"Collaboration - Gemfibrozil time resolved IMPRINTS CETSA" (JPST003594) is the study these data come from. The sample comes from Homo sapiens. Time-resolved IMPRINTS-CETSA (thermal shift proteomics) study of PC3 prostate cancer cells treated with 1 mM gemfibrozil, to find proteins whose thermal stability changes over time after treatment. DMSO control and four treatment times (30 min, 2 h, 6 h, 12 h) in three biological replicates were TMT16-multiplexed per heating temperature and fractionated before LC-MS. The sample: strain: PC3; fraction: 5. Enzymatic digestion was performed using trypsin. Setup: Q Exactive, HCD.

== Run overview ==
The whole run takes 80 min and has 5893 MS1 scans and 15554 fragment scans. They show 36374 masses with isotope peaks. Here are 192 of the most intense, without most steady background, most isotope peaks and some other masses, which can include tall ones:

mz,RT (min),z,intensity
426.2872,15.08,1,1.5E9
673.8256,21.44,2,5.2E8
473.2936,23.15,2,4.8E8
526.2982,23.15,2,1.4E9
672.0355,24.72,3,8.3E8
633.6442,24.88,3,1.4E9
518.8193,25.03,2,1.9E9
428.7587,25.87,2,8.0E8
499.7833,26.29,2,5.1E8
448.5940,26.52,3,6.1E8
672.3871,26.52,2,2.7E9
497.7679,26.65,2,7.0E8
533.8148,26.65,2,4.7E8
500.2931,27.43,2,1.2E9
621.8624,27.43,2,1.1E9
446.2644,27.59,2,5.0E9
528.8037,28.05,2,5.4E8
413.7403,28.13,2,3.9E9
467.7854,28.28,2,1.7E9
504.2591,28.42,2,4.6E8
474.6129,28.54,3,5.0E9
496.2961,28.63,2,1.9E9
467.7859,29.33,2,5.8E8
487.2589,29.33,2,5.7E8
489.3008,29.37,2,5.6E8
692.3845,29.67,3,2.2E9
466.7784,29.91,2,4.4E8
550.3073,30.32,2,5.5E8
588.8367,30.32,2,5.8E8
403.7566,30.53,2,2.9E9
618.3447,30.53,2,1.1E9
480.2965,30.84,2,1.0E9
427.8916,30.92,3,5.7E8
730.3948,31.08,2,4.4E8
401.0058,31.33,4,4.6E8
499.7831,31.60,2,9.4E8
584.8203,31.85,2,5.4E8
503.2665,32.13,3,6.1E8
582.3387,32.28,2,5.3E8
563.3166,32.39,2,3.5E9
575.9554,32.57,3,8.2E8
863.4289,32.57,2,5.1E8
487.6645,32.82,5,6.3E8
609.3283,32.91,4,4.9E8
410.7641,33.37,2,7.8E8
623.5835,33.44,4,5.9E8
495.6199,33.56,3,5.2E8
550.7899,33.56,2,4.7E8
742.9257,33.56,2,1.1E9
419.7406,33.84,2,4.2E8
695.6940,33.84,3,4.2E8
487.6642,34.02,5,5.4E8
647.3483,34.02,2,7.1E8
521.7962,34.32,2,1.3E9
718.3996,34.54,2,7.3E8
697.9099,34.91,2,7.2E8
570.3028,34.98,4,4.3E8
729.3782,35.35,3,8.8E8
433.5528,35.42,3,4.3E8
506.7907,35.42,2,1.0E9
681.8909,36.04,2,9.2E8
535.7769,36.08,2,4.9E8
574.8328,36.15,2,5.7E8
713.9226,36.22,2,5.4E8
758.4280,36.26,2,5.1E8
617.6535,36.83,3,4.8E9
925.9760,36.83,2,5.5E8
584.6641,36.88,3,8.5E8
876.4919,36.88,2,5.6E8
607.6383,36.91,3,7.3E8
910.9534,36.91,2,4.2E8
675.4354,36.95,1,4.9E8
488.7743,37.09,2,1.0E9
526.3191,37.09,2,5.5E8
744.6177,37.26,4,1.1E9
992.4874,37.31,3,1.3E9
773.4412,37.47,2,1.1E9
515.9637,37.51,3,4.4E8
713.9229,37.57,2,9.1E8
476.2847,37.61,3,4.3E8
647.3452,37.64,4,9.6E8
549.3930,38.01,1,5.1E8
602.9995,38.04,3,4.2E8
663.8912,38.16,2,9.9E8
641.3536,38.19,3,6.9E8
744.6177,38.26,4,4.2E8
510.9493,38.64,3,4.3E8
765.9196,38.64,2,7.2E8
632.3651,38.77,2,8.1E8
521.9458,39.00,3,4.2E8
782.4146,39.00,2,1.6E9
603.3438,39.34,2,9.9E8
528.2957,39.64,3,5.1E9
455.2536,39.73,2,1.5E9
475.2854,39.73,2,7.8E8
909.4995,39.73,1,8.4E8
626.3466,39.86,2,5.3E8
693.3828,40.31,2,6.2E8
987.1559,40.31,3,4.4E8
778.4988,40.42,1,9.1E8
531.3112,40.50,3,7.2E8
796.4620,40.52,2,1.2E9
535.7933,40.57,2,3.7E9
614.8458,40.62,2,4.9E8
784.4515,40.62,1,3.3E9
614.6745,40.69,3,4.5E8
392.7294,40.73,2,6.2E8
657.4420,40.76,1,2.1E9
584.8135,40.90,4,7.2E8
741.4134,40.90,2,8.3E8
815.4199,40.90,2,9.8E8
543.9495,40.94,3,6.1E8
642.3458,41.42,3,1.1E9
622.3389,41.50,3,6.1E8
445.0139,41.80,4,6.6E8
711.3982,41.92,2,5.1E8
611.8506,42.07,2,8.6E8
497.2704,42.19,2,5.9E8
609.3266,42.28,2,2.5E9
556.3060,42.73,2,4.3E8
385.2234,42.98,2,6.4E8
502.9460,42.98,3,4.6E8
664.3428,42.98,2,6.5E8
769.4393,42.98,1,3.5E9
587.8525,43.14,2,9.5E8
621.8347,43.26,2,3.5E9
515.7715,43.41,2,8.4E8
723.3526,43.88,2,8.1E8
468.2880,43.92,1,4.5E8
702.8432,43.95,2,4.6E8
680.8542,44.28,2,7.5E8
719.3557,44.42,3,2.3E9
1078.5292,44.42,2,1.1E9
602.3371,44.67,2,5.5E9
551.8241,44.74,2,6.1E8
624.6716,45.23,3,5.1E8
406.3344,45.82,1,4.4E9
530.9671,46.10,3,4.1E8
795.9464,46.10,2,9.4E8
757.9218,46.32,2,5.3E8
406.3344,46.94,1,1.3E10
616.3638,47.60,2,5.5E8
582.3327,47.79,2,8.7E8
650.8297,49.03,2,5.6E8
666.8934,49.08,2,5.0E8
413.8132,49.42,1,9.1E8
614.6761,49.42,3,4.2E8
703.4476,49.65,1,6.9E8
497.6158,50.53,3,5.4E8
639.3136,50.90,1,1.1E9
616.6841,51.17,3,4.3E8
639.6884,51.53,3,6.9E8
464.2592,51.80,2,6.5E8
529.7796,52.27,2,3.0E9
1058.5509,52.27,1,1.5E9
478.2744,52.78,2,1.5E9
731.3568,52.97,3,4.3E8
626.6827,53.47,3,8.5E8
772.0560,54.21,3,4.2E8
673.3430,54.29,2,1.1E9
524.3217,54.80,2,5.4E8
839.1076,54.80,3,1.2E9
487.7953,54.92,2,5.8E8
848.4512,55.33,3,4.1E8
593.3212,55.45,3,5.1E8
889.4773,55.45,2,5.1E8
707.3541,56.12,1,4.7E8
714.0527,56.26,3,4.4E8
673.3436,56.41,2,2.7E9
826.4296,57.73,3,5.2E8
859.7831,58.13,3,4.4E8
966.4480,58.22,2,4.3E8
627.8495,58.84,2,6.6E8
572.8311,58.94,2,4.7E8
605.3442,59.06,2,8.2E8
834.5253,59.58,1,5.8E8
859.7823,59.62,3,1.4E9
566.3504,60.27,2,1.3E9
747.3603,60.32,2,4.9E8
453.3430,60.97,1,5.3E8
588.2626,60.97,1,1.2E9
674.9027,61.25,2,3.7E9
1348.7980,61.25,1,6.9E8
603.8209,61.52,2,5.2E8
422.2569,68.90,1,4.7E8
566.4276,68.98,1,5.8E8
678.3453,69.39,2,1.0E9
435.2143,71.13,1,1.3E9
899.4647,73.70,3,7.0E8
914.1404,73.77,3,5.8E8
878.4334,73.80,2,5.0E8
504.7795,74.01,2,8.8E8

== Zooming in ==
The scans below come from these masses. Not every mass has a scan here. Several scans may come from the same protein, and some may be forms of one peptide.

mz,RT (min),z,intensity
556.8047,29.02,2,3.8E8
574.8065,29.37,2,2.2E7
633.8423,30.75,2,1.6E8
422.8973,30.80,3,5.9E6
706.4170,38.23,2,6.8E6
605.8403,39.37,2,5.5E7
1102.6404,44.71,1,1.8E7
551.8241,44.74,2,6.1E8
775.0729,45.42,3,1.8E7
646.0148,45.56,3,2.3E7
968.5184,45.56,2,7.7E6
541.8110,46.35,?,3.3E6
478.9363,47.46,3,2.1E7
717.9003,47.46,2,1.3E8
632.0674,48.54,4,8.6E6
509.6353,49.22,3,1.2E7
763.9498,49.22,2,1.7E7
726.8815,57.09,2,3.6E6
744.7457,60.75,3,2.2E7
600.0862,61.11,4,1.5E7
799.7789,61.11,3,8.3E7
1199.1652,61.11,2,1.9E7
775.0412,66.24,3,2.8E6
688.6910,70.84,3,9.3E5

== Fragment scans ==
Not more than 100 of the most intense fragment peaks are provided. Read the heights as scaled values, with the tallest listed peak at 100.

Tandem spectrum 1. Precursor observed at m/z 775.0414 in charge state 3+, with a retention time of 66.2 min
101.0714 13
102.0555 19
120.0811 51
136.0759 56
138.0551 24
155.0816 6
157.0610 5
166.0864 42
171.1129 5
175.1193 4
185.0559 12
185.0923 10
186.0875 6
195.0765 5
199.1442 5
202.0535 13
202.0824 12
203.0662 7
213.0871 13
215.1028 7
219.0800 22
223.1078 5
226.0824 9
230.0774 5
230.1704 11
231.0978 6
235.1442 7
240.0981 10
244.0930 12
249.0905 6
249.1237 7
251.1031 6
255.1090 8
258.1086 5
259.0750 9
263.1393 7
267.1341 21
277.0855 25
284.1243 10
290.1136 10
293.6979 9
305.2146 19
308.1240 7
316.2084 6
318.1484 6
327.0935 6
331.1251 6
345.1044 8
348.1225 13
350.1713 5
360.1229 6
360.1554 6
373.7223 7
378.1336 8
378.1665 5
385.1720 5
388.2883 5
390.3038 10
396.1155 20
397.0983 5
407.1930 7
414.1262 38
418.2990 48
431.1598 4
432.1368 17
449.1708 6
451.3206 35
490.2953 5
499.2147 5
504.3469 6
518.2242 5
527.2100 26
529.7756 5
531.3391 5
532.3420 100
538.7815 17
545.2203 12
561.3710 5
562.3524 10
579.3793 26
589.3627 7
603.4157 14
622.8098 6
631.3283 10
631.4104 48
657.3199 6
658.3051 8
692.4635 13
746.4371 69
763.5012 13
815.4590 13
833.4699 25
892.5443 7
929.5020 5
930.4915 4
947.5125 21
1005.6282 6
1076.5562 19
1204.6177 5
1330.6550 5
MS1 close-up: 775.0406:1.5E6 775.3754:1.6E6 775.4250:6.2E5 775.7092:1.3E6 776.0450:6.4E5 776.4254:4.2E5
Peak assignments:
101.0714 → imm. Q
102.0555 → imm. E
120.0811 → imm. F
136.0759 → imm. Y
166.0864 → y1
171.1129 → internal VA
185.0559 → internal DS-H2O
186.0875 → internal QG
199.1442 → internal VV
202.0824 → internal SN
203.0662 → internal DS
213.0871 → internal ET-H2O
215.1028 → internal VD
219.0800 → internal AM[Oxidation]
223.1078 → internal SY-CO
226.0824 → internal NE-H2O
231.0978 → internal ET
235.1442 → internal YV-CO
240.0981 → internal EQ-H2O
244.0930 → internal NE
249.0905 → internal M[Oxidation]E-CO
249.1237 → y2-H2O
251.1031 → internal SY
258.1086 → internal EQ
259.0750 → internal M[Oxidation]E-H2O
263.1393 → internal YV
267.1341 → y2
277.0855 → internal M[Oxidation]E
290.1136 → internal GSY-H2O
305.2146 → cleaved tag
308.1240 → internal GSY
318.1484 → internal VAM[Oxidation]
331.1251 → internal SNE
348.1225 → internal AM[Oxidation]E
350.1713 → internal SYV
360.1229 → internal M[Oxidation]ET-H2O
378.1336 → internal M[Oxidation]ET
378.1665 → y3-H2O
390.3038 → a1
407.1930 → internal GSYV
418.2990 → b1
449.1708 → internal AM[Oxidation]ET
504.3469 → a2
532.3420 → b2
603.4157 → a3
631.4104 → b3
746.4371 → b4
815.4590 → b5-H2O
833.4699 → b5
929.5020 → b6-H2O
930.4915 → b6-NH3
947.5125 → b6
1076.5562 → b7
1204.6177 → b8
1330.6550 → b10-H2O
Assignment: [TMTpro]-LNVDSNEQGSYVVAM[Oxidation]ETF
Est. probability: 99%
Source protein: DNA damage-binding protein 1 (DDB1, Q16531)

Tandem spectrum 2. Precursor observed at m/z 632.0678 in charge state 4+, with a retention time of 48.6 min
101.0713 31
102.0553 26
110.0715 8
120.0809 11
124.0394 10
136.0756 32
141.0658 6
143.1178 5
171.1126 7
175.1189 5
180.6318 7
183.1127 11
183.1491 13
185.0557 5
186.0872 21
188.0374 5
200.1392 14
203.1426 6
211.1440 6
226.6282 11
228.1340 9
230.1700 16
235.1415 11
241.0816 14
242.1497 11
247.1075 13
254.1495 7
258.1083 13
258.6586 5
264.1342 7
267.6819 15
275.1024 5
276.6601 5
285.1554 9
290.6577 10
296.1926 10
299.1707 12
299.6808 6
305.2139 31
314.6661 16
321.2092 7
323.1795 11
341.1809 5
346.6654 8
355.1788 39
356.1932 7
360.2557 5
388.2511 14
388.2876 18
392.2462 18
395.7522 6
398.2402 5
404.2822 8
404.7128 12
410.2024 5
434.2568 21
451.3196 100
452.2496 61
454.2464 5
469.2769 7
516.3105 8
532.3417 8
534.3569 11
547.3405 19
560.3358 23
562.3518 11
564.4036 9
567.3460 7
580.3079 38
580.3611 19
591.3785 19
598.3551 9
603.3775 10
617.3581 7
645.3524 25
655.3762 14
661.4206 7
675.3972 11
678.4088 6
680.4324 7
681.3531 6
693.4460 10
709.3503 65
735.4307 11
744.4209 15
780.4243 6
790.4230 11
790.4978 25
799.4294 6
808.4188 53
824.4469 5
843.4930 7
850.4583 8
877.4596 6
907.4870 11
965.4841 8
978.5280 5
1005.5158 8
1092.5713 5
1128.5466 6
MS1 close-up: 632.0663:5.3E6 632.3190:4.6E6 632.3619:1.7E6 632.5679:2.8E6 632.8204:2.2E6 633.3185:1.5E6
Peak assignments:
101.0713 → imm. Q
102.0553 → imm. E
136.0756 → imm. Y
267.6819 → y2-CH4SO++
285.1554 → internal VAN
299.1707 → internal ANL
299.6808 → y2++
305.2139 → cleaved tag
356.1932 → internal NLQ
398.2402 → internal VANL
451.3196 → y1
452.2496 → b1
516.3105 → b2-CH4SO
534.3569 → y2-CH4SO
580.3079 → b2
591.3785 → y3-CH4SO
598.3551 → y2
645.3524 → b3-CH4SO
655.3762 → y3
678.4088 → y4-CH4SO
681.3531 → a3
709.3503 → b3
735.4307 → y5-CH4SO
744.4209 → b4-CH4SO
780.4243 → a4
799.4294 → y5
808.4188 → b4
843.4930 → b5-CH4SO
850.4583 → y6-CH4SO
907.4870 → b5
965.4841 → y7-CH4SO
978.5280 → b6
1092.5713 → b7
1128.5466 → y8-CH4SO
Assignment: [TMTpro]-M[Oxidation]QEVVANLQYDDGSGM[Oxidation]K[TMTpro]
Est. probability: 99%
Source protein: DNA damage-binding protein 1 (DDB1, Q16531)
Likely also present: [TMTpro]-EIQDSQVPLEK[TMTpro]/3 at m/z 632.03, with b2 547.3405, y2 580.3611, b3 675.3972, y3 693.4460, b4 790.4230, y4 790.4978, b5 877.4596, b6 1005.5158

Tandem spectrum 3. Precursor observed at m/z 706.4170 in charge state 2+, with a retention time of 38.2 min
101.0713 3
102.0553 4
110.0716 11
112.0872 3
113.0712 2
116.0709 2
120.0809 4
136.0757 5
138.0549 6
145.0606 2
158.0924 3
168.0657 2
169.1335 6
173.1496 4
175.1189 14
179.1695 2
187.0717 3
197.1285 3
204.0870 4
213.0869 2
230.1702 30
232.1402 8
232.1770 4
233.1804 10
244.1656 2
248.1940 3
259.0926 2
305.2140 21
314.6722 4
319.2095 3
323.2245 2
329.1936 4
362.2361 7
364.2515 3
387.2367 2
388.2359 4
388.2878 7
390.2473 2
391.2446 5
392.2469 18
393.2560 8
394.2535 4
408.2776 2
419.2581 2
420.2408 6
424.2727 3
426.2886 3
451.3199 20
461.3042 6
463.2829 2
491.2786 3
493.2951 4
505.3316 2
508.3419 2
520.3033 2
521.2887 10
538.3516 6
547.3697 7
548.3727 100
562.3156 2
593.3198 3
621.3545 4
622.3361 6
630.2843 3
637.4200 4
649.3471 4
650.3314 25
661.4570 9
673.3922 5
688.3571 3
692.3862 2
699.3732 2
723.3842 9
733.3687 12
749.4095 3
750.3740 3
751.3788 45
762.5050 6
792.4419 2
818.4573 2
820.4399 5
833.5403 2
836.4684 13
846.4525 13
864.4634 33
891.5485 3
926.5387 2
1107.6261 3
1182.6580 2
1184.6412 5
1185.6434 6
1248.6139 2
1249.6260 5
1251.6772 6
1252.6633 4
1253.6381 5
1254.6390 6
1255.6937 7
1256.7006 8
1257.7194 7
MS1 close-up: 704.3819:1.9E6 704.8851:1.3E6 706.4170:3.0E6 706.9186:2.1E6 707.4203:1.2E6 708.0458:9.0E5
Peak assignments:
102.0553 → imm. E
259.0926 → internal EE
305.2140 → cleaved tag
364.2515 → a1
392.2469 → b1
451.3199 → y1
493.2951 → a2
521.2887 → b2
548.3727 → y2
622.3361 → a3
650.3314 → b3
661.4570 → y3
723.3842 → a4
733.3687 → b4-H2O
751.3788 → b4
762.5050 → y4
836.4684 → a5
846.4525 → b5-H2O
864.4634 → b5
891.5485 → y5
Assignment: [TMTpro]-SEETLPK[TMTpro]
Est. probability: 99%
Source protein: Histone-lysine N-methyltransferase EHMT2 (EHMT2, Q96KQ7)

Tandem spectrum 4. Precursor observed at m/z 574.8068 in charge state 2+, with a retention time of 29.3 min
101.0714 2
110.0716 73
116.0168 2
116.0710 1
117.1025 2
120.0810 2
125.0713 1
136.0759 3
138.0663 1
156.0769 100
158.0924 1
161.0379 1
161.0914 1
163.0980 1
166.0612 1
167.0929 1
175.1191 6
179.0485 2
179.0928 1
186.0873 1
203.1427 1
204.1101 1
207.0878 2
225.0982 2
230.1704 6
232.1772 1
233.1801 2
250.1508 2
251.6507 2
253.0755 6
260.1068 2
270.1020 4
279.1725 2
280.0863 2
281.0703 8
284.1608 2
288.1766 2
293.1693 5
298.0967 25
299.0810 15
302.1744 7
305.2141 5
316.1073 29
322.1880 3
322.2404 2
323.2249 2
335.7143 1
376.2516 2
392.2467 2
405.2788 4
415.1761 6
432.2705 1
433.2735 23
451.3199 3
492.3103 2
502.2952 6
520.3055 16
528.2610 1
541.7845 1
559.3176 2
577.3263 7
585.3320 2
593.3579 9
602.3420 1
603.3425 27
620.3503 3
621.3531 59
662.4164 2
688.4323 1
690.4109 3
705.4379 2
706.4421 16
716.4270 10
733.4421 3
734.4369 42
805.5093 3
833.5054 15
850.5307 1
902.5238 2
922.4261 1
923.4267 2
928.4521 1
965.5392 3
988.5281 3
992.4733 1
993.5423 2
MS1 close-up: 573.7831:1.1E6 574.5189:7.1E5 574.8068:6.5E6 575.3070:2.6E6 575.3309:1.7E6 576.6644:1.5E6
Peak assignments:
101.0714 → imm. Q
110.0716 → imm. H
138.0663 → y1-H2O
156.0769 → y1
260.1068 → internal VC[Carbamidomethyl]
298.0967 → y2-H2O
305.2141 → cleaved tag
316.1073 → y2
405.2788 → a1
415.1761 → y3
433.2735 → b1
492.3103 → a2
502.2952 → b2-H2O
520.3055 → b2
528.2610 → y4
593.3579 → a3
603.3425 → b3-H2O
621.3531 → b3
706.4421 → a4
716.4270 → b4-H2O
734.4369 → b4
805.5093 → a5
833.5054 → b5
965.5392 → a6
993.5423 → b6
Assignment: [TMTpro]-QSTIVC[Carbamidomethyl]H
Est. probability: 99%
Source protein: DNA damage-binding protein 1 (DDB1, Q16531)

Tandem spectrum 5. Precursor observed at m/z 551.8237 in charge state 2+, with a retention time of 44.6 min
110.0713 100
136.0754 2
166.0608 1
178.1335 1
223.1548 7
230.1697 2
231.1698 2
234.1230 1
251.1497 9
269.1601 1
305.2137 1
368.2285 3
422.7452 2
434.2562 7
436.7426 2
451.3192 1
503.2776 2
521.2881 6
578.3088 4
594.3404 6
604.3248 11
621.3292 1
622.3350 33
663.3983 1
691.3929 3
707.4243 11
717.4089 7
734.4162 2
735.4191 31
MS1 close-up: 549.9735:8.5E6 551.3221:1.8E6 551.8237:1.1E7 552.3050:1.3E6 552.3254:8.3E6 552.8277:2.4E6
Peak assignments:
110.0713 → imm. H
223.1548 → internal LH-CO
231.1698 → y2
251.1497 → internal LH
305.2137 → cleaved tag
368.2285 → y3
434.2562 → b1
436.7426 → b5++
503.2776 → b2-H2O
521.2881 → b2
594.3404 → a3
604.3248 → b3-H2O
622.3350 → b3
707.4243 → a4
717.4089 → b4-H2O
735.4191 → b4
Assignment: [TMTpro]-ESTLHLV
Est. probability: 95%
Source protein: Ubiquitin-ribosomal protein eL40 fusion protein (UBA52, P62987) (or a close relative)

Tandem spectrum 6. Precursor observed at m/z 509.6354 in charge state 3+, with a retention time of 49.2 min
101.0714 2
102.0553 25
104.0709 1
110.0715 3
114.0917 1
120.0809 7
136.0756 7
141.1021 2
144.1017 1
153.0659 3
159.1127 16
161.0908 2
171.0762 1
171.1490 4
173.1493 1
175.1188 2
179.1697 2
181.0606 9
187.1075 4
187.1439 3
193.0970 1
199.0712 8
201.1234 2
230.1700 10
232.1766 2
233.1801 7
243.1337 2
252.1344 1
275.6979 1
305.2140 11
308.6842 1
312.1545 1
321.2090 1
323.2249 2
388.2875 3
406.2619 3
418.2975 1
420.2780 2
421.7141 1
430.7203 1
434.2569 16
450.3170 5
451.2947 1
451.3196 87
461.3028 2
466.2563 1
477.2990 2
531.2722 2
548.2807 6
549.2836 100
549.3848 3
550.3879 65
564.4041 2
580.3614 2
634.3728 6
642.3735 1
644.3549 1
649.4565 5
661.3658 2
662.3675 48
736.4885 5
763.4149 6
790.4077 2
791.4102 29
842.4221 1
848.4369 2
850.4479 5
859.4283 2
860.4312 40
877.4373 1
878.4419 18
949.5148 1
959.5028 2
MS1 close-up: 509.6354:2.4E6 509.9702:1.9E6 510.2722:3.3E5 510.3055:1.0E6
Peak assignments:
102.0553 → imm. E
159.1127 → internal SV-CO
187.1075 → internal SV
243.1337 → internal LE
275.6979 → y2++
305.2140 → cleaved tag
406.2619 → a1
434.2569 → b1
451.3196 → y1
531.2722 → b2-H2O
549.2836 → b2
550.3879 → y2
634.3728 → a3
644.3549 → b3-H2O
649.4565 → y3
662.3675 → b3
736.4885 → y4
763.4149 → a4
791.4102 → b4
850.4479 → a5
860.4312 → b5-H2O
878.4419 → b5
959.5028 → b6-H2O
Assignment: [TMTpro]-EDLESVVK[TMTpro]
Est. probability: 99%
Source protein: Rab proteins geranylgeranyltransferase component A 2 (CHML, P26374)

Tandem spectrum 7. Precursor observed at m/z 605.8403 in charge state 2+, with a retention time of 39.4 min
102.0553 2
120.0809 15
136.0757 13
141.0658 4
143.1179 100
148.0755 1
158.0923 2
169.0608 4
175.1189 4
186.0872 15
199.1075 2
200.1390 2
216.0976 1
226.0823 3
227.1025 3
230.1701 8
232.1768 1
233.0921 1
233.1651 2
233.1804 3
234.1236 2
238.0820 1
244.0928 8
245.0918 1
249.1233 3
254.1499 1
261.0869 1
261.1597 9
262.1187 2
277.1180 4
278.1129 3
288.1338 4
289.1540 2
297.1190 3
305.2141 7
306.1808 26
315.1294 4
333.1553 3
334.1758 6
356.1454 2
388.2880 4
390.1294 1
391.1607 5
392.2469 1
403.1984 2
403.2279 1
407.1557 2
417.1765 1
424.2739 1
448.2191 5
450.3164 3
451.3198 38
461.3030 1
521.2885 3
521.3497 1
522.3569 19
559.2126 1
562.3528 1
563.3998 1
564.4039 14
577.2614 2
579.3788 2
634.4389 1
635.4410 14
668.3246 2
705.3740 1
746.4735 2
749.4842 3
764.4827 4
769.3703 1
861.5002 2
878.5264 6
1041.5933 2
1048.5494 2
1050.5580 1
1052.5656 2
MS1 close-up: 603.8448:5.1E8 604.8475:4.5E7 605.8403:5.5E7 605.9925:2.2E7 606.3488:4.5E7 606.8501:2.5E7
Peak assignments:
102.0553 → imm. E
120.0809 → imm. F
158.0923 → a2
169.0608 → b2-NH3
186.0872 → b2
305.2141 → cleaved tag
333.1553 → b3
391.1607 → internal NFE
451.3198 → y1
522.3569 → y2
559.2126 → b5-NH3
635.4410 → y3
749.4842 → y4
861.5002 → y5-NH3
878.5264 → y5
Assignment: ANFENLAK[TMTpro]
Est. probability: 99%
Source protein: Src substrate cortactin (CTTN, Q14247)

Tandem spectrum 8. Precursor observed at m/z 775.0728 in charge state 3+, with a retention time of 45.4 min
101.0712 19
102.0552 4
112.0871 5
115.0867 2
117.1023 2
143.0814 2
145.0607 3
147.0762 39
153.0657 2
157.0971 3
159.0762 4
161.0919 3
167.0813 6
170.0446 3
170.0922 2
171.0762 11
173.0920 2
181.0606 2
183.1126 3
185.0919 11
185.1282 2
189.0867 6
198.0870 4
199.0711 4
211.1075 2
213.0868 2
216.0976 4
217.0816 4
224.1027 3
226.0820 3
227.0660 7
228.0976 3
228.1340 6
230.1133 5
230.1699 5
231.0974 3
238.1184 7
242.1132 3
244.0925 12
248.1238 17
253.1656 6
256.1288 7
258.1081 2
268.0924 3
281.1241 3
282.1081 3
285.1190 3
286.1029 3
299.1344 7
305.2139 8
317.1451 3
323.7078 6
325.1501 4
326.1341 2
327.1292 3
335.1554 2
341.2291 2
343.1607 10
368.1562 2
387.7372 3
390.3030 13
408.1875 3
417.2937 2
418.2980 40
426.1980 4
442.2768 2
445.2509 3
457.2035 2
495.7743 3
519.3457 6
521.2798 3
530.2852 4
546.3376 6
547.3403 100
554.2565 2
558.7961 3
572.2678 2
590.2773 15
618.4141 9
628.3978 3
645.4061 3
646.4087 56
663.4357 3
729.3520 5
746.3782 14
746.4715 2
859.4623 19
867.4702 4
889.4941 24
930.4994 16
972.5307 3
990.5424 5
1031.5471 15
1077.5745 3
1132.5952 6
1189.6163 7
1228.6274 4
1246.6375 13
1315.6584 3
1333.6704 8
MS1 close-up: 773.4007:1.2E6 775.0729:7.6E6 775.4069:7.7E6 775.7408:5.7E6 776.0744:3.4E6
Peak assignments:
101.0712 → imm. Q
102.0552 → imm. E
112.0871 → imm. R-NH3
145.0607 → internal SG
147.0762 → y1
157.0971 → internal PS-CO
159.0762 → internal GT
161.0919 → internal TS-CO
167.0813 → internal PS-H2O
171.0762 → internal TS-H2O
173.0920 → internal TA
185.0919 → internal PS
185.1282 → internal AL
189.0867 → internal TS
198.0870 → internal GGT-H2O
199.0711 → internal DT-H2O
216.0976 → internal GGT
217.0816 → internal DT
228.1340 → internal VQ
230.1133 → y2-H2O
231.0974 → y2-NH3
238.1184 → internal PSA-H2O
244.0925 → internal QD
248.1238 → y2
256.1288 → internal PSA
305.2139 → cleaved tag
317.1451 → y3-H2O
335.1554 → y3
341.2291 → internal ALR
343.1607 → internal VQD
390.3030 → a1
418.2980 → b1
442.2768 → internal TALR
519.3457 → a2
547.3403 → b2
572.2678 → y6-H2O
590.2773 → y6
618.4141 → a3
628.3978 → b3-H2O
646.4087 → b3
729.3520 → y7-NH3
746.3782 → y7
859.4623 → y8
867.4702 → b14++
889.4941 → b5
930.4994 → y9
972.5307 → b6-H2O
990.5424 → b6
1031.5471 → y10
1077.5745 → b7
1132.5952 → y11
1189.6163 → y12
1228.6274 → y13-H2O
1246.6375 → y13
1315.6584 → y14-H2O
1333.6704 → y14
Assignment: [TMTpro]-IEVQDTSGGTTALRPSASTQ
Est. probability: 99%
Source protein: DNA damage-binding protein 1 (DDB1, Q16531)

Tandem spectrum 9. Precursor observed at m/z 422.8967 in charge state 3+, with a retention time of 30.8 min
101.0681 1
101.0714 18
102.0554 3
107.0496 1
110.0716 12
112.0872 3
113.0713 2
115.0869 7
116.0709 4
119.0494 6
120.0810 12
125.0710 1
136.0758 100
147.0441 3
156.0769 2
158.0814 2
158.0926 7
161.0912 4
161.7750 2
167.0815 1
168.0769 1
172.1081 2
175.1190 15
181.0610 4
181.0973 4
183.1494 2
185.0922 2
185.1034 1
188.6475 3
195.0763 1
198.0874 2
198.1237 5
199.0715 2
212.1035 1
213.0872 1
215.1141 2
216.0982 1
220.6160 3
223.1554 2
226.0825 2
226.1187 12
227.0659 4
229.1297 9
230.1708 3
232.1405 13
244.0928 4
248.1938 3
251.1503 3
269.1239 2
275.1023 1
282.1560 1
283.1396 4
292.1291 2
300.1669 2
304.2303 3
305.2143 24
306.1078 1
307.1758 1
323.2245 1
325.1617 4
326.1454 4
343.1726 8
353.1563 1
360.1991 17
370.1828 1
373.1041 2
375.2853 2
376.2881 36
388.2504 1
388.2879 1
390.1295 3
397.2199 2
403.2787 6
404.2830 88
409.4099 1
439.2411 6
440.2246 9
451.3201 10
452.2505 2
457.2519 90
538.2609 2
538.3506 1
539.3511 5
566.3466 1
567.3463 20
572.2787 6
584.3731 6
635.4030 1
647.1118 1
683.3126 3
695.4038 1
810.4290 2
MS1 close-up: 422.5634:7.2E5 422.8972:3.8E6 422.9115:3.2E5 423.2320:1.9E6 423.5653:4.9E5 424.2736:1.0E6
Peak assignments:
101.0714 → imm. Q
112.0872 → imm. R-NH3
136.0758 → imm. Y
158.0926 → y1-NH3
175.1190 → y1
185.0922 → internal DP-CO
198.1237 → internal PQ-CO
213.0872 → internal DP
215.1141 → y2-NH3
216.0982 → internal QD-CO
220.6160 → y4-NH3++
226.1187 → internal PQ
229.1297 → y4++
232.1405 → y2
244.0928 → internal QD
283.1396 → internal PQG
292.1291 → internal YQ
305.2143 → cleaved tag
343.1726 → y3-NH3
360.1991 → y3
376.2881 → a1
404.2830 → b1
439.2411 → y4-H2O
440.2246 → y4-NH3
457.2519 → y4
539.3511 → a2
567.3463 → b2
572.2787 → y5
683.3126 → y6-NH3
695.4038 → b3
810.4290 → b4
Assignment: [TMTpro]-VYQDPQGR
Est. probability: 99%
Source protein: DNA damage-binding protein 1 (DDB1, Q16531)

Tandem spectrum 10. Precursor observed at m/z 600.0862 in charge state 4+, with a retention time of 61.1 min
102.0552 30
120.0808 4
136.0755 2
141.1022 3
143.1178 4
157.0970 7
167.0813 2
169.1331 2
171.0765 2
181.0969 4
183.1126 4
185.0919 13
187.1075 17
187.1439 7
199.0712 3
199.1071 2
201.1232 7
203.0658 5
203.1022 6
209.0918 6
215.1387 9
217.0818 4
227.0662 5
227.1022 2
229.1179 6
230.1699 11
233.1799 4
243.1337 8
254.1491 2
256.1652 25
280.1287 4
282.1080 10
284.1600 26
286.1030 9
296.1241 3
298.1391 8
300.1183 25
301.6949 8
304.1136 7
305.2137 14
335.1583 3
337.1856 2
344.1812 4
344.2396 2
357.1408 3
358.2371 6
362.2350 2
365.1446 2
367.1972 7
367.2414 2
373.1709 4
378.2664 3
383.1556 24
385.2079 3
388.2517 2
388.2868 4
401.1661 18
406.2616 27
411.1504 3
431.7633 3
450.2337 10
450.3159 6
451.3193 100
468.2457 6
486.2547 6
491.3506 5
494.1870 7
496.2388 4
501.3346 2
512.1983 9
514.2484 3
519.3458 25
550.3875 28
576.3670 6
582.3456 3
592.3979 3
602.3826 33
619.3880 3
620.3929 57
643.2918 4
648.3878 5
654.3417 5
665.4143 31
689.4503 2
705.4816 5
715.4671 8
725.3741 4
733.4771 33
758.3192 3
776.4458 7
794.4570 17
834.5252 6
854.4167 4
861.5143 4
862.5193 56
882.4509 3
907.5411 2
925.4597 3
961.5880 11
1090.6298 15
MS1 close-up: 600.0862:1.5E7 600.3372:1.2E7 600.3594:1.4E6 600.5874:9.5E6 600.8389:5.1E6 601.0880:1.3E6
Peak assignments:
102.0552 → imm. E
157.0970 → internal PS-CO
167.0813 → internal PS-H2O
185.0919 → internal PS
187.1439 → internal IT-CO
199.0712 → internal DT-H2O
199.1071 → internal EP-CO
201.1232 → internal EV-CO
203.0658 → internal SD
209.0918 → internal EP-H2O
215.1387 → internal IT
217.0818 → internal DT
227.1022 → internal EP
229.1179 → internal EV
243.1337 → internal LE
282.1080 → internal PSD-H2O
286.1030 → internal SDT-H2O
300.1183 → internal PSD
304.1136 → internal SDT
305.2137 → cleaved tag
344.1812 → internal TLE
378.2664 → a1
401.1661 → internal PSDT
406.2616 → b1
451.3193 → y1
491.3506 → a2
501.3346 → b2-H2O
514.2484 → internal PSDTI
519.3458 → b2
550.3875 → y2
592.3979 → a3
602.3826 → b3-H2O
620.3929 → b3
643.2918 → internal PSDTIE
648.3878 → y3-NH3
665.4143 → y3
705.4816 → a4
715.4671 → b4-H2O
733.4771 → b4
776.4458 → y4-H2O
794.4570 → y4
834.5252 → a5
862.5193 → b5
907.5411 → y5
961.5880 → b6
1090.6298 → b7
Assignment: [TMTpro]-TITLEVEPSDTIEN[Deamidated]VK[TMTpro]
Est. probability: 99%
Source protein: Ubiquitin-ribosomal protein eL40 fusion protein (UBA52, P62987) (or a close relative)

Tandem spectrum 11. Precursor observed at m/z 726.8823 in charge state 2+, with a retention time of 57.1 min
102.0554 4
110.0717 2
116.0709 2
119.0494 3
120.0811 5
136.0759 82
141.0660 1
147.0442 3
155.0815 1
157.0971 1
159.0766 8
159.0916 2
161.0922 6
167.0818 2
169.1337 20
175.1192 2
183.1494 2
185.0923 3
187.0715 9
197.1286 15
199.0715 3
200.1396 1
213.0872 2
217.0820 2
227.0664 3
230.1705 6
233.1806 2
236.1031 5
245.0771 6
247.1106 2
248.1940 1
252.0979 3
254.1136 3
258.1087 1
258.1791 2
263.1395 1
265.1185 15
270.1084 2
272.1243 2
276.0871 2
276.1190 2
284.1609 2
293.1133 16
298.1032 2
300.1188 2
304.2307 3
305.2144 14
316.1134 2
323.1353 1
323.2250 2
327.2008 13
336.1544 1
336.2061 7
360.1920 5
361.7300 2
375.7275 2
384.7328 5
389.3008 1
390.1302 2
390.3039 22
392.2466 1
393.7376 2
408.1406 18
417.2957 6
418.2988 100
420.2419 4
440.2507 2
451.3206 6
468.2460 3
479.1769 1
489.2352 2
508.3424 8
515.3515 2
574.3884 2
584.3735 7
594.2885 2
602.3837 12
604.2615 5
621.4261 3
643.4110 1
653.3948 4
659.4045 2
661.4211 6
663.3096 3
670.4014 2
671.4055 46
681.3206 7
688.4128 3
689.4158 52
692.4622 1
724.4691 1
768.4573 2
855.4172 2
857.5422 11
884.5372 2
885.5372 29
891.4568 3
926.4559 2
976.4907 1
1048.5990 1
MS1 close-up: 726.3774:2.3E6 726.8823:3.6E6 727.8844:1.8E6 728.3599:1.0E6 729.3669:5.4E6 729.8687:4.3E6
Peak assignments:
102.0554 → imm. E
136.0759 → imm. Y
157.0971 → internal PS-CO
159.0766 → internal DA-CO
161.0922 → y2
167.0818 → internal PS-H2O
169.1337 → internal PV-CO
185.0923 → internal PS
187.0715 → internal DA
197.1286 → internal PV
217.0820 → internal ED-CO
227.0664 → internal ED-H2O
245.0771 → internal ED
254.1136 → internal PSS-H2O
258.1087 → y3-H2O
263.1395 → internal VY
265.1185 → internal YE-CO
272.1243 → internal PSS
276.1190 → y3
284.1609 → internal SPV
293.1133 → internal YE
298.1032 → internal EDA-H2O
305.2144 → cleaved tag
316.1134 → internal EDA
360.1920 → internal PVY
390.1302 → internal YED-H2O
390.3039 → a1
408.1406 → internal YED
418.2988 → b1
468.2460 → internal PSSPV
479.1769 → internal YEDA
489.2352 → internal PVYE
515.3515 → b2
574.3884 → a3
584.3735 → b3-H2O
602.3837 → b3
604.2615 → internal PVYED
661.4211 → a4
671.4055 → b4-H2O
689.4158 → b4
768.4573 → b5-H2O
857.5422 → a6
885.5372 → b6
1048.5990 → b7
Assignment: [TMTpro]-LPSSPVYEDAA
Est. probability: 99%
Source protein: Src substrate cortactin (CTTN, Q14247)

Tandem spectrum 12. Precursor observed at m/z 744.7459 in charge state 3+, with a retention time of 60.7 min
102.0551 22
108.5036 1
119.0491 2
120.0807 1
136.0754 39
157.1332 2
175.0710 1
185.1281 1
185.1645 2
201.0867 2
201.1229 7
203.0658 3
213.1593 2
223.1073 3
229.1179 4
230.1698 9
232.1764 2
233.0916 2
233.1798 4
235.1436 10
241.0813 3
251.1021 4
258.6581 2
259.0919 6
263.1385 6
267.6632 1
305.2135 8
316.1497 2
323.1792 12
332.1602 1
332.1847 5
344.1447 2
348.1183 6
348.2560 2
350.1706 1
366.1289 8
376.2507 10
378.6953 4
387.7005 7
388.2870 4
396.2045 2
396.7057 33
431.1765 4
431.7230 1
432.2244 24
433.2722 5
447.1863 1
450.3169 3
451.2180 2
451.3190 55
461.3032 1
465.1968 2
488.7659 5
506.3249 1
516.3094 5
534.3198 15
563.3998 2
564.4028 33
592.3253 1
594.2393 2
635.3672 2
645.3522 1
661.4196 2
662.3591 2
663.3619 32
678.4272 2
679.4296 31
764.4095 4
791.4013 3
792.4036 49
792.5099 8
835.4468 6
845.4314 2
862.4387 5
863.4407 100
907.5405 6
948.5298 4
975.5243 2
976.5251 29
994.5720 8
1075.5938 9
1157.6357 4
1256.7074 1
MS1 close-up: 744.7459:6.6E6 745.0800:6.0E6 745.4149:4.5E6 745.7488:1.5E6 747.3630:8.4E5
Peak assignments:
102.0551 → imm. E
136.0754 → imm. Y
157.1332 → internal AI-CO
175.0710 → internal SD-CO
185.1281 → internal AI
185.1645 → internal IV-CO
201.0867 → internal EA
201.1229 → internal DI-CO
203.0658 → internal SD
213.1593 → internal IV
223.1073 → internal YS-CO
229.1179 → internal DI
233.0916 → internal YS-H2O
235.1436 → internal VY-CO
241.0813 → internal EE-H2O
251.1021 → internal YS
259.0919 → internal EE
263.1385 → internal VY
305.2135 → cleaved tag
316.1497 → internal SDI
332.1602 → internal VYS-H2O
344.1447 → internal DID
348.1183 → internal YSD-H2O
348.2560 → a1
350.1706 → internal VYS
366.1289 → internal YSD
376.2507 → b1
431.1765 → internal TEEA
433.2722 → b2
451.3190 → y1
465.1968 → internal VYSD
506.3249 → a3
516.3094 → b3-H2O
534.3198 → b3
564.4028 → y2
635.3672 → a4
645.3522 → b4-H2O
661.4196 → y3-H2O
663.3619 → b4
679.4296 → y3
764.4095 → a5
792.4036 → b5
792.5099 → y4
835.4468 → a6
845.4314 → b6-H2O
863.4407 → b6
907.5405 → y5
948.5298 → a7
976.5251 → b7
994.5720 → y6
1075.5938 → b8
1157.6357 → y7
1256.7074 → y8
Assignment: [TMTpro]-AGTEEAIVYSDIDLK[TMTpro]
Est. probability: 99%
Source protein: Omega-amidase NIT2 (NIT2, Q9NQR4)

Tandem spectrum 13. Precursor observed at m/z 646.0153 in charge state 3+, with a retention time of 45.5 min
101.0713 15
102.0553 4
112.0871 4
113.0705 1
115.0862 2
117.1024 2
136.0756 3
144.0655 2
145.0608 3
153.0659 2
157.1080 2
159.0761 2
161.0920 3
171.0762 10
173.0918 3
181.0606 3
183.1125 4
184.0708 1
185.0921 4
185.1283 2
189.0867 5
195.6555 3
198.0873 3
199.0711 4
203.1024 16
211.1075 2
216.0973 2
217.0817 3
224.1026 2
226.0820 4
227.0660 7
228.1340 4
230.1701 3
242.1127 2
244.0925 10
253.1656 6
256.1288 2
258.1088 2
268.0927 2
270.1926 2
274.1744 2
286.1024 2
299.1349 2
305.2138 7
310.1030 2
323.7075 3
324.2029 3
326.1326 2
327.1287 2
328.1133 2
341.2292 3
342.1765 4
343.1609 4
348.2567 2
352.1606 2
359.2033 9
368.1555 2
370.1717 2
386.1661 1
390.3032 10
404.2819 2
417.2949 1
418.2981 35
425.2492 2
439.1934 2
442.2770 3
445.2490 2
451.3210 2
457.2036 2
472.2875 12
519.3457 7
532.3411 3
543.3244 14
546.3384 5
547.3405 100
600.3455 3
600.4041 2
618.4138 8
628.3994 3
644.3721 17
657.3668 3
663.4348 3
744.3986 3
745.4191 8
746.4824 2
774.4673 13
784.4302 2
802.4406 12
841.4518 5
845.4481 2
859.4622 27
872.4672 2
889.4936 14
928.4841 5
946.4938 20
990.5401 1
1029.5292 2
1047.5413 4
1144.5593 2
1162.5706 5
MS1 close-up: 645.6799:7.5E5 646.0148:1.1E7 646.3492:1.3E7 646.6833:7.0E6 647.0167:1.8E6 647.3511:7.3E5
Relative to scan 8, this peptide measures about 387.17 Da lighter. The peaks in common include that scan's b1, b2, b5 and b6. Shifted by that mass: that scan's y6 to 203.1024 (y2 here), y7 to 359.2033 (y3 here), y8 to 472.2875 (y4 here), y9 to 543.3244 (y5 here), y10 to 644.3721 (y6 here).
Peak assignments:
101.0713 → imm. Q
102.0553 → imm. E
112.0871 → imm. R-NH3
145.0608 → internal SG
159.0761 → internal GT
161.0920 → internal TS-CO
171.0762 → internal TS-H2O
173.0918 → internal TA
185.0921 → y2-H2O
185.1283 → internal AL
189.0867 → internal TS
198.0873 → internal GGT-H2O
199.0711 → internal DT-H2O
203.1024 → y2
216.0973 → internal GGT
217.0817 → internal DT
228.1340 → y4-NH3++
244.0925 → internal QD
270.1926 → internal LR
305.2138 → cleaved tag
341.2292 → internal ALR
342.1765 → y3-NH3
343.1609 → internal VQD
359.2033 → y3
390.3032 → a1
418.2981 → b1
442.2770 → internal TALR
472.2875 → y4
519.3457 → a2
543.3244 → y5
547.3405 → b2
618.4138 → a3
628.3994 → b3-H2O
644.3721 → y6
745.4191 → y7
774.4673 → b4
784.4302 → y8-H2O
802.4406 → y8
841.4518 → y9-H2O
859.4622 → y9
872.4672 → b5-NH3
889.4936 → b5
928.4841 → y10-H2O
946.4938 → y10
990.5401 → b6
1029.5292 → y11-H2O
1047.5413 → y11
1144.5593 → y12-H2O
1162.5706 → y12
Assignment: [TMTpro]-IEVQDTSGGTTALRPS
Est. probability: 99%
Source protein: DNA damage-binding protein 1 (DDB1, Q16531)

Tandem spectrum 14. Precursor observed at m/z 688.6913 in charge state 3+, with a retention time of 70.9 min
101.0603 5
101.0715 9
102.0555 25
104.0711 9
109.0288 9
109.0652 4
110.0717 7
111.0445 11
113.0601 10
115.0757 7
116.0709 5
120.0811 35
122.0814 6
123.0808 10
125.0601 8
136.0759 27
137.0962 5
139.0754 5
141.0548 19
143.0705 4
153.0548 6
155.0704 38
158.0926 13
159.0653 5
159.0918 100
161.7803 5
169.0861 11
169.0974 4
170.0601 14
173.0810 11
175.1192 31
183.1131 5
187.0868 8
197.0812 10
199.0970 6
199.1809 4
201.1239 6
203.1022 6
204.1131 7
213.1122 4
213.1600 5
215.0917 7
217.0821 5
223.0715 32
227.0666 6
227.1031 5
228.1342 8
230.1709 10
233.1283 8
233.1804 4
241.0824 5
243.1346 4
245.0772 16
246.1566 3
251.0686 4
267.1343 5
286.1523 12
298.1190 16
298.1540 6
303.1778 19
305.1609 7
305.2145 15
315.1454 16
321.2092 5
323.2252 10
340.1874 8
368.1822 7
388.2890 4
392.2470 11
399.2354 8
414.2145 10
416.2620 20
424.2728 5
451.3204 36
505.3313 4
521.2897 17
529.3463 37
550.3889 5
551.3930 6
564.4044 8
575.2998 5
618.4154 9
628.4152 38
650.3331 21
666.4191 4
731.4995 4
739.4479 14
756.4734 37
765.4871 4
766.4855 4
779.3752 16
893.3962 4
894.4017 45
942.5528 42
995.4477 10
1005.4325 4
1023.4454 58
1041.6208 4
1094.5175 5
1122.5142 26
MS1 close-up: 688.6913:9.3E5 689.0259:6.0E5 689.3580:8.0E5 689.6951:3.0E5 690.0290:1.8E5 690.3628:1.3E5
Peak assignments:
101.0715 → imm. Q
102.0555 → imm. E
158.0926 → y1-NH3
159.0918 → imm. W
175.1192 → y1
213.1600 → internal VI
217.0821 → internal ED-CO
227.0666 → internal ED-H2O
228.1342 → internal QV
245.0772 → internal ED
246.1566 → y2
286.1523 → y3-NH3
303.1778 → y3
305.2145 → cleaved tag
315.1454 → internal WQ
392.2470 → b1
399.2354 → y4-NH3
414.2145 → internal VWQ
416.2620 → y4
521.2897 → b2
529.3463 → y5
628.4152 → y6
650.3331 → b3
739.4479 → y7-NH3
756.4734 → y7
779.3752 → b4
894.4017 → b5
942.5528 → y8
995.4477 → a6
1005.4325 → b6-H2O
1023.4454 → b6
1041.6208 → y9
1094.5175 → a7
1122.5142 → b7
Assignment: [TMTpro]-SEEEDEVWQVIIGAR
Est. probability: 99%
Source protein: Diablo IAP-binding mitochondrial protein (DIABLO, Q9NR28)

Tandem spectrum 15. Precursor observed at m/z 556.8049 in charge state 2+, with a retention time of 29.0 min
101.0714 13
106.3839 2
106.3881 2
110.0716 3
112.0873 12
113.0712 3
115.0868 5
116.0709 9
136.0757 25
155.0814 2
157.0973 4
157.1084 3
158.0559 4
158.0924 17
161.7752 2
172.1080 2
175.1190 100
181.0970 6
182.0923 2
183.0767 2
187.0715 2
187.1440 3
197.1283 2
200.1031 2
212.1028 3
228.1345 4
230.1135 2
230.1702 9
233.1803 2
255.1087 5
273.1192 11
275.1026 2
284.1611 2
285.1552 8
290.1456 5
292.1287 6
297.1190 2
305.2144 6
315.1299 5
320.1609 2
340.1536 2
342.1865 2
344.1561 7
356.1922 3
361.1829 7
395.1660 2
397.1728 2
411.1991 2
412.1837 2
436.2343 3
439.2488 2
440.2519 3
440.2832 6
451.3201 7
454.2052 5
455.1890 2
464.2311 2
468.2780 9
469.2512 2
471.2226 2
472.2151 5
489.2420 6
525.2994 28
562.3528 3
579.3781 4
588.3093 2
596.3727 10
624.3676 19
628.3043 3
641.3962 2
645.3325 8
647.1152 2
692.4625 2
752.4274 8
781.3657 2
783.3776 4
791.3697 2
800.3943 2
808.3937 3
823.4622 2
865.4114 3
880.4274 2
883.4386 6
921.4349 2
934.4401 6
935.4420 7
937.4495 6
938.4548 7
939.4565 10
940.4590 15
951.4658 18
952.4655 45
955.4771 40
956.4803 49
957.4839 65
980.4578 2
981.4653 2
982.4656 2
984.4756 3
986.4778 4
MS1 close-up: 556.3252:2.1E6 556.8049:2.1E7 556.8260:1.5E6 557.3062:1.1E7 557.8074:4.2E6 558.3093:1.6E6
Peak assignments:
101.0714 → imm. Q
112.0873 → imm. R-NH3
136.0757 → imm. Y
157.1084 → y1-H2O
158.0924 → y1-NH3
175.1190 → y1
273.1192 → y2-NH3
285.1552 → internal GVQ
290.1456 → y2
305.2144 → cleaved tag
315.1299 → internal QAD
344.1561 → y3-NH3
356.1922 → internal GVQA
361.1829 → y3
440.2832 → a1
468.2780 → b1
472.2151 → y4-NH3
489.2420 → y4
525.2994 → b2
588.3093 → y5
596.3727 → a3
624.3676 → b3
628.3043 → y6-NH3
645.3325 → y6
752.4274 → b4
823.4622 → b5
Assignment: [TMTpro]-YGVQADR
Est. probability: 99%
Source protein: Src substrate cortactin (CTTN, Q14247)

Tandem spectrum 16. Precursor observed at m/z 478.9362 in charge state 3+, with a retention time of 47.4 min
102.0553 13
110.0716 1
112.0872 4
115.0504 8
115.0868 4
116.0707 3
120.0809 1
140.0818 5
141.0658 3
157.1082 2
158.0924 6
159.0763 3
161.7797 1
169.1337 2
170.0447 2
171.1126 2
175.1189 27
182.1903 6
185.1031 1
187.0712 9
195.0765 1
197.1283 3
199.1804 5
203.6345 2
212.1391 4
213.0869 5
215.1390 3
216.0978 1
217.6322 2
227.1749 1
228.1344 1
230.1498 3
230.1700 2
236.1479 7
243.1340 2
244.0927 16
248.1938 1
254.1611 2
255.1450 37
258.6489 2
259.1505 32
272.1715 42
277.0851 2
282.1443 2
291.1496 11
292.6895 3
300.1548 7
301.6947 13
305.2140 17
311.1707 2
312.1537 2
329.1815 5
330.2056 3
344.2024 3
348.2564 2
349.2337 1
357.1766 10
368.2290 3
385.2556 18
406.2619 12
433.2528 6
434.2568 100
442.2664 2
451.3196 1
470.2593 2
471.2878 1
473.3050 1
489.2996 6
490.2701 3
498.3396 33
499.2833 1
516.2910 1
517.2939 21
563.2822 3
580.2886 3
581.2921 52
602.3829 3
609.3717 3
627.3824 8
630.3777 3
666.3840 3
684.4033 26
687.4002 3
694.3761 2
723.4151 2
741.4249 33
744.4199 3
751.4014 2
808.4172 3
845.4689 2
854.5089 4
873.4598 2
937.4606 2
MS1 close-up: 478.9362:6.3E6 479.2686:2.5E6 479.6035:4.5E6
Peak assignments:
102.0553 → imm. E
112.0872 → imm. R-NH3
115.0504 → internal GG
157.1082 → y1-H2O
158.0924 → y1-NH3
159.0763 → internal GE-CO
171.1126 → internal LG
175.1189 → y1
187.0712 → internal GE
199.1804 → internal II-CO
215.1390 → internal EI-CO
227.1749 → internal II
228.1344 → internal LGG
243.1340 → internal EI
244.0927 → internal GGE
254.1611 → y2-H2O
255.1450 → y2-NH3
272.1715 → y2
282.1443 → internal GEI-H2O
300.1548 → internal GEI
305.2140 → cleaved tag
357.1766 → internal LGGE
368.2290 → y3-NH3
385.2556 → y3
406.2619 → a1
434.2568 → b1
498.3396 → y4
517.2939 → b2-CH4SO
563.2822 → b2-H2O
581.2921 → b2
609.3717 → y5-H2O
627.3824 → y5
630.3777 → b3-CH4SO
666.3840 → a3
684.4033 → y6
687.4002 → b4-CH4SO
694.3761 → b3
723.4151 → y7-H2O
741.4249 → y7
744.4199 → b5-CH4SO
751.4014 → b4
808.4172 → b5
854.5089 → y8
873.4598 → b6-CH4SO
937.4606 → b6
Assignment: [TMTpro]-EM[Oxidation]LGGEIIPR
Est. probability: 99%
Source protein: DNA damage-binding protein 1 (DDB1, Q16531)

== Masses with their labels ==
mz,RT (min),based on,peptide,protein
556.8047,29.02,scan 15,[TMTpro]-YGVQADR,CTTN
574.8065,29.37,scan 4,[TMTpro]-QSTIVC[Carbamidomethyl]H,DDB1
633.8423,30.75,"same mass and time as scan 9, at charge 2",[TMTpro]-VYQDPQGR,DDB1
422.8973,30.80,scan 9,[TMTpro]-VYQDPQGR,DDB1
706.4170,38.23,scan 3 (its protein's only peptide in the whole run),[TMTpro]-SEETLPK[TMTpro],EHMT2 (rests on one peptide)
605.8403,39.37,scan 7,ANFENLAK[TMTpro],CTTN
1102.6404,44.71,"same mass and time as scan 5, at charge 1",[TMTpro]-ESTLHLV,UBA52 (or a close relative)
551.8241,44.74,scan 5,[TMTpro]-ESTLHLV,UBA52 (or a close relative)
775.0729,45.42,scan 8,[TMTpro]-IEVQDTSGGTTALRPSASTQ,DDB1
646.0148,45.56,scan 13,[TMTpro]-IEVQDTSGGTTALRPS,DDB1
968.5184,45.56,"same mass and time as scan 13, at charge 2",[TMTpro]-IEVQDTSGGTTALRPS,DDB1
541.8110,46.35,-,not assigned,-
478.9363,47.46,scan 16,[TMTpro]-EM[Oxidation]LGGEIIPR,DDB1
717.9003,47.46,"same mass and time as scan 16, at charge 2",[TMTpro]-EM[Oxidation]LGGEIIPR,DDB1
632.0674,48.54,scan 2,[TMTpro]-M[Oxidation]QEVVANLQYDDGSGM[Oxidation]K[TMTpro],DDB1
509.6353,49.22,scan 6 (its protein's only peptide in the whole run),[TMTpro]-EDLESVVK[TMTpro],CHML (rests on one peptide)
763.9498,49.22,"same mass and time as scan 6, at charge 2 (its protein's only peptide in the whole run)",[TMTpro]-EDLESVVK[TMTpro],CHML (rests on one peptide)
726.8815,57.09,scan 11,[TMTpro]-LPSSPVYEDAA,CTTN
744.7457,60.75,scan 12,[TMTpro]-AGTEEAIVYSDIDLK[TMTpro],NIT2
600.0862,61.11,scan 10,[TMTpro]-TITLEVEPSDTIEN[Deamidated]VK[TMTpro],UBA52 (or a close relative)
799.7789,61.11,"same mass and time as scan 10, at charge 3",[TMTpro]-TITLEVEPSDTIEN[Deamidated]VK[TMTpro],UBA52 (or a close relative)
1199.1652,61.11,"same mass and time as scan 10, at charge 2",[TMTpro]-TITLEVEPSDTIEN[Deamidated]VK[TMTpro],UBA52 (or a close relative)
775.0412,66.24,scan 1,[TMTpro]-LNVDSNEQGSYVVAM[Oxidation]ETF,DDB1
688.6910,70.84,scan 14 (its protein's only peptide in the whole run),[TMTpro]-SEEEDEVWQVIIGAR,DIABLO (rests on one peptide)

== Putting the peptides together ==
- Scans 1, 2, 4, 8, 9, 13 and 16: 7 peptides of DNA damage-binding protein 1 (DDB1, Q16531). These scans cover residues 181-188, 255-261, 336-353, 580-589, 740-759 and 1105-1121 of its 1140 residues.
- Scans 5 and 10: 2 peptides of Ubiquitin-ribosomal protein eL40 fusion protein (UBA52, P62987). These scans cover residues 12-27 and 64-70 of its 128 residues. Each could also come from a close relative.
- Scans 7, 11 and 15: 3 peptides of Src substrate cortactin (CTTN, Q14247). These scans cover residues 162-168, 352-359 and 415-425 of its 550 residues.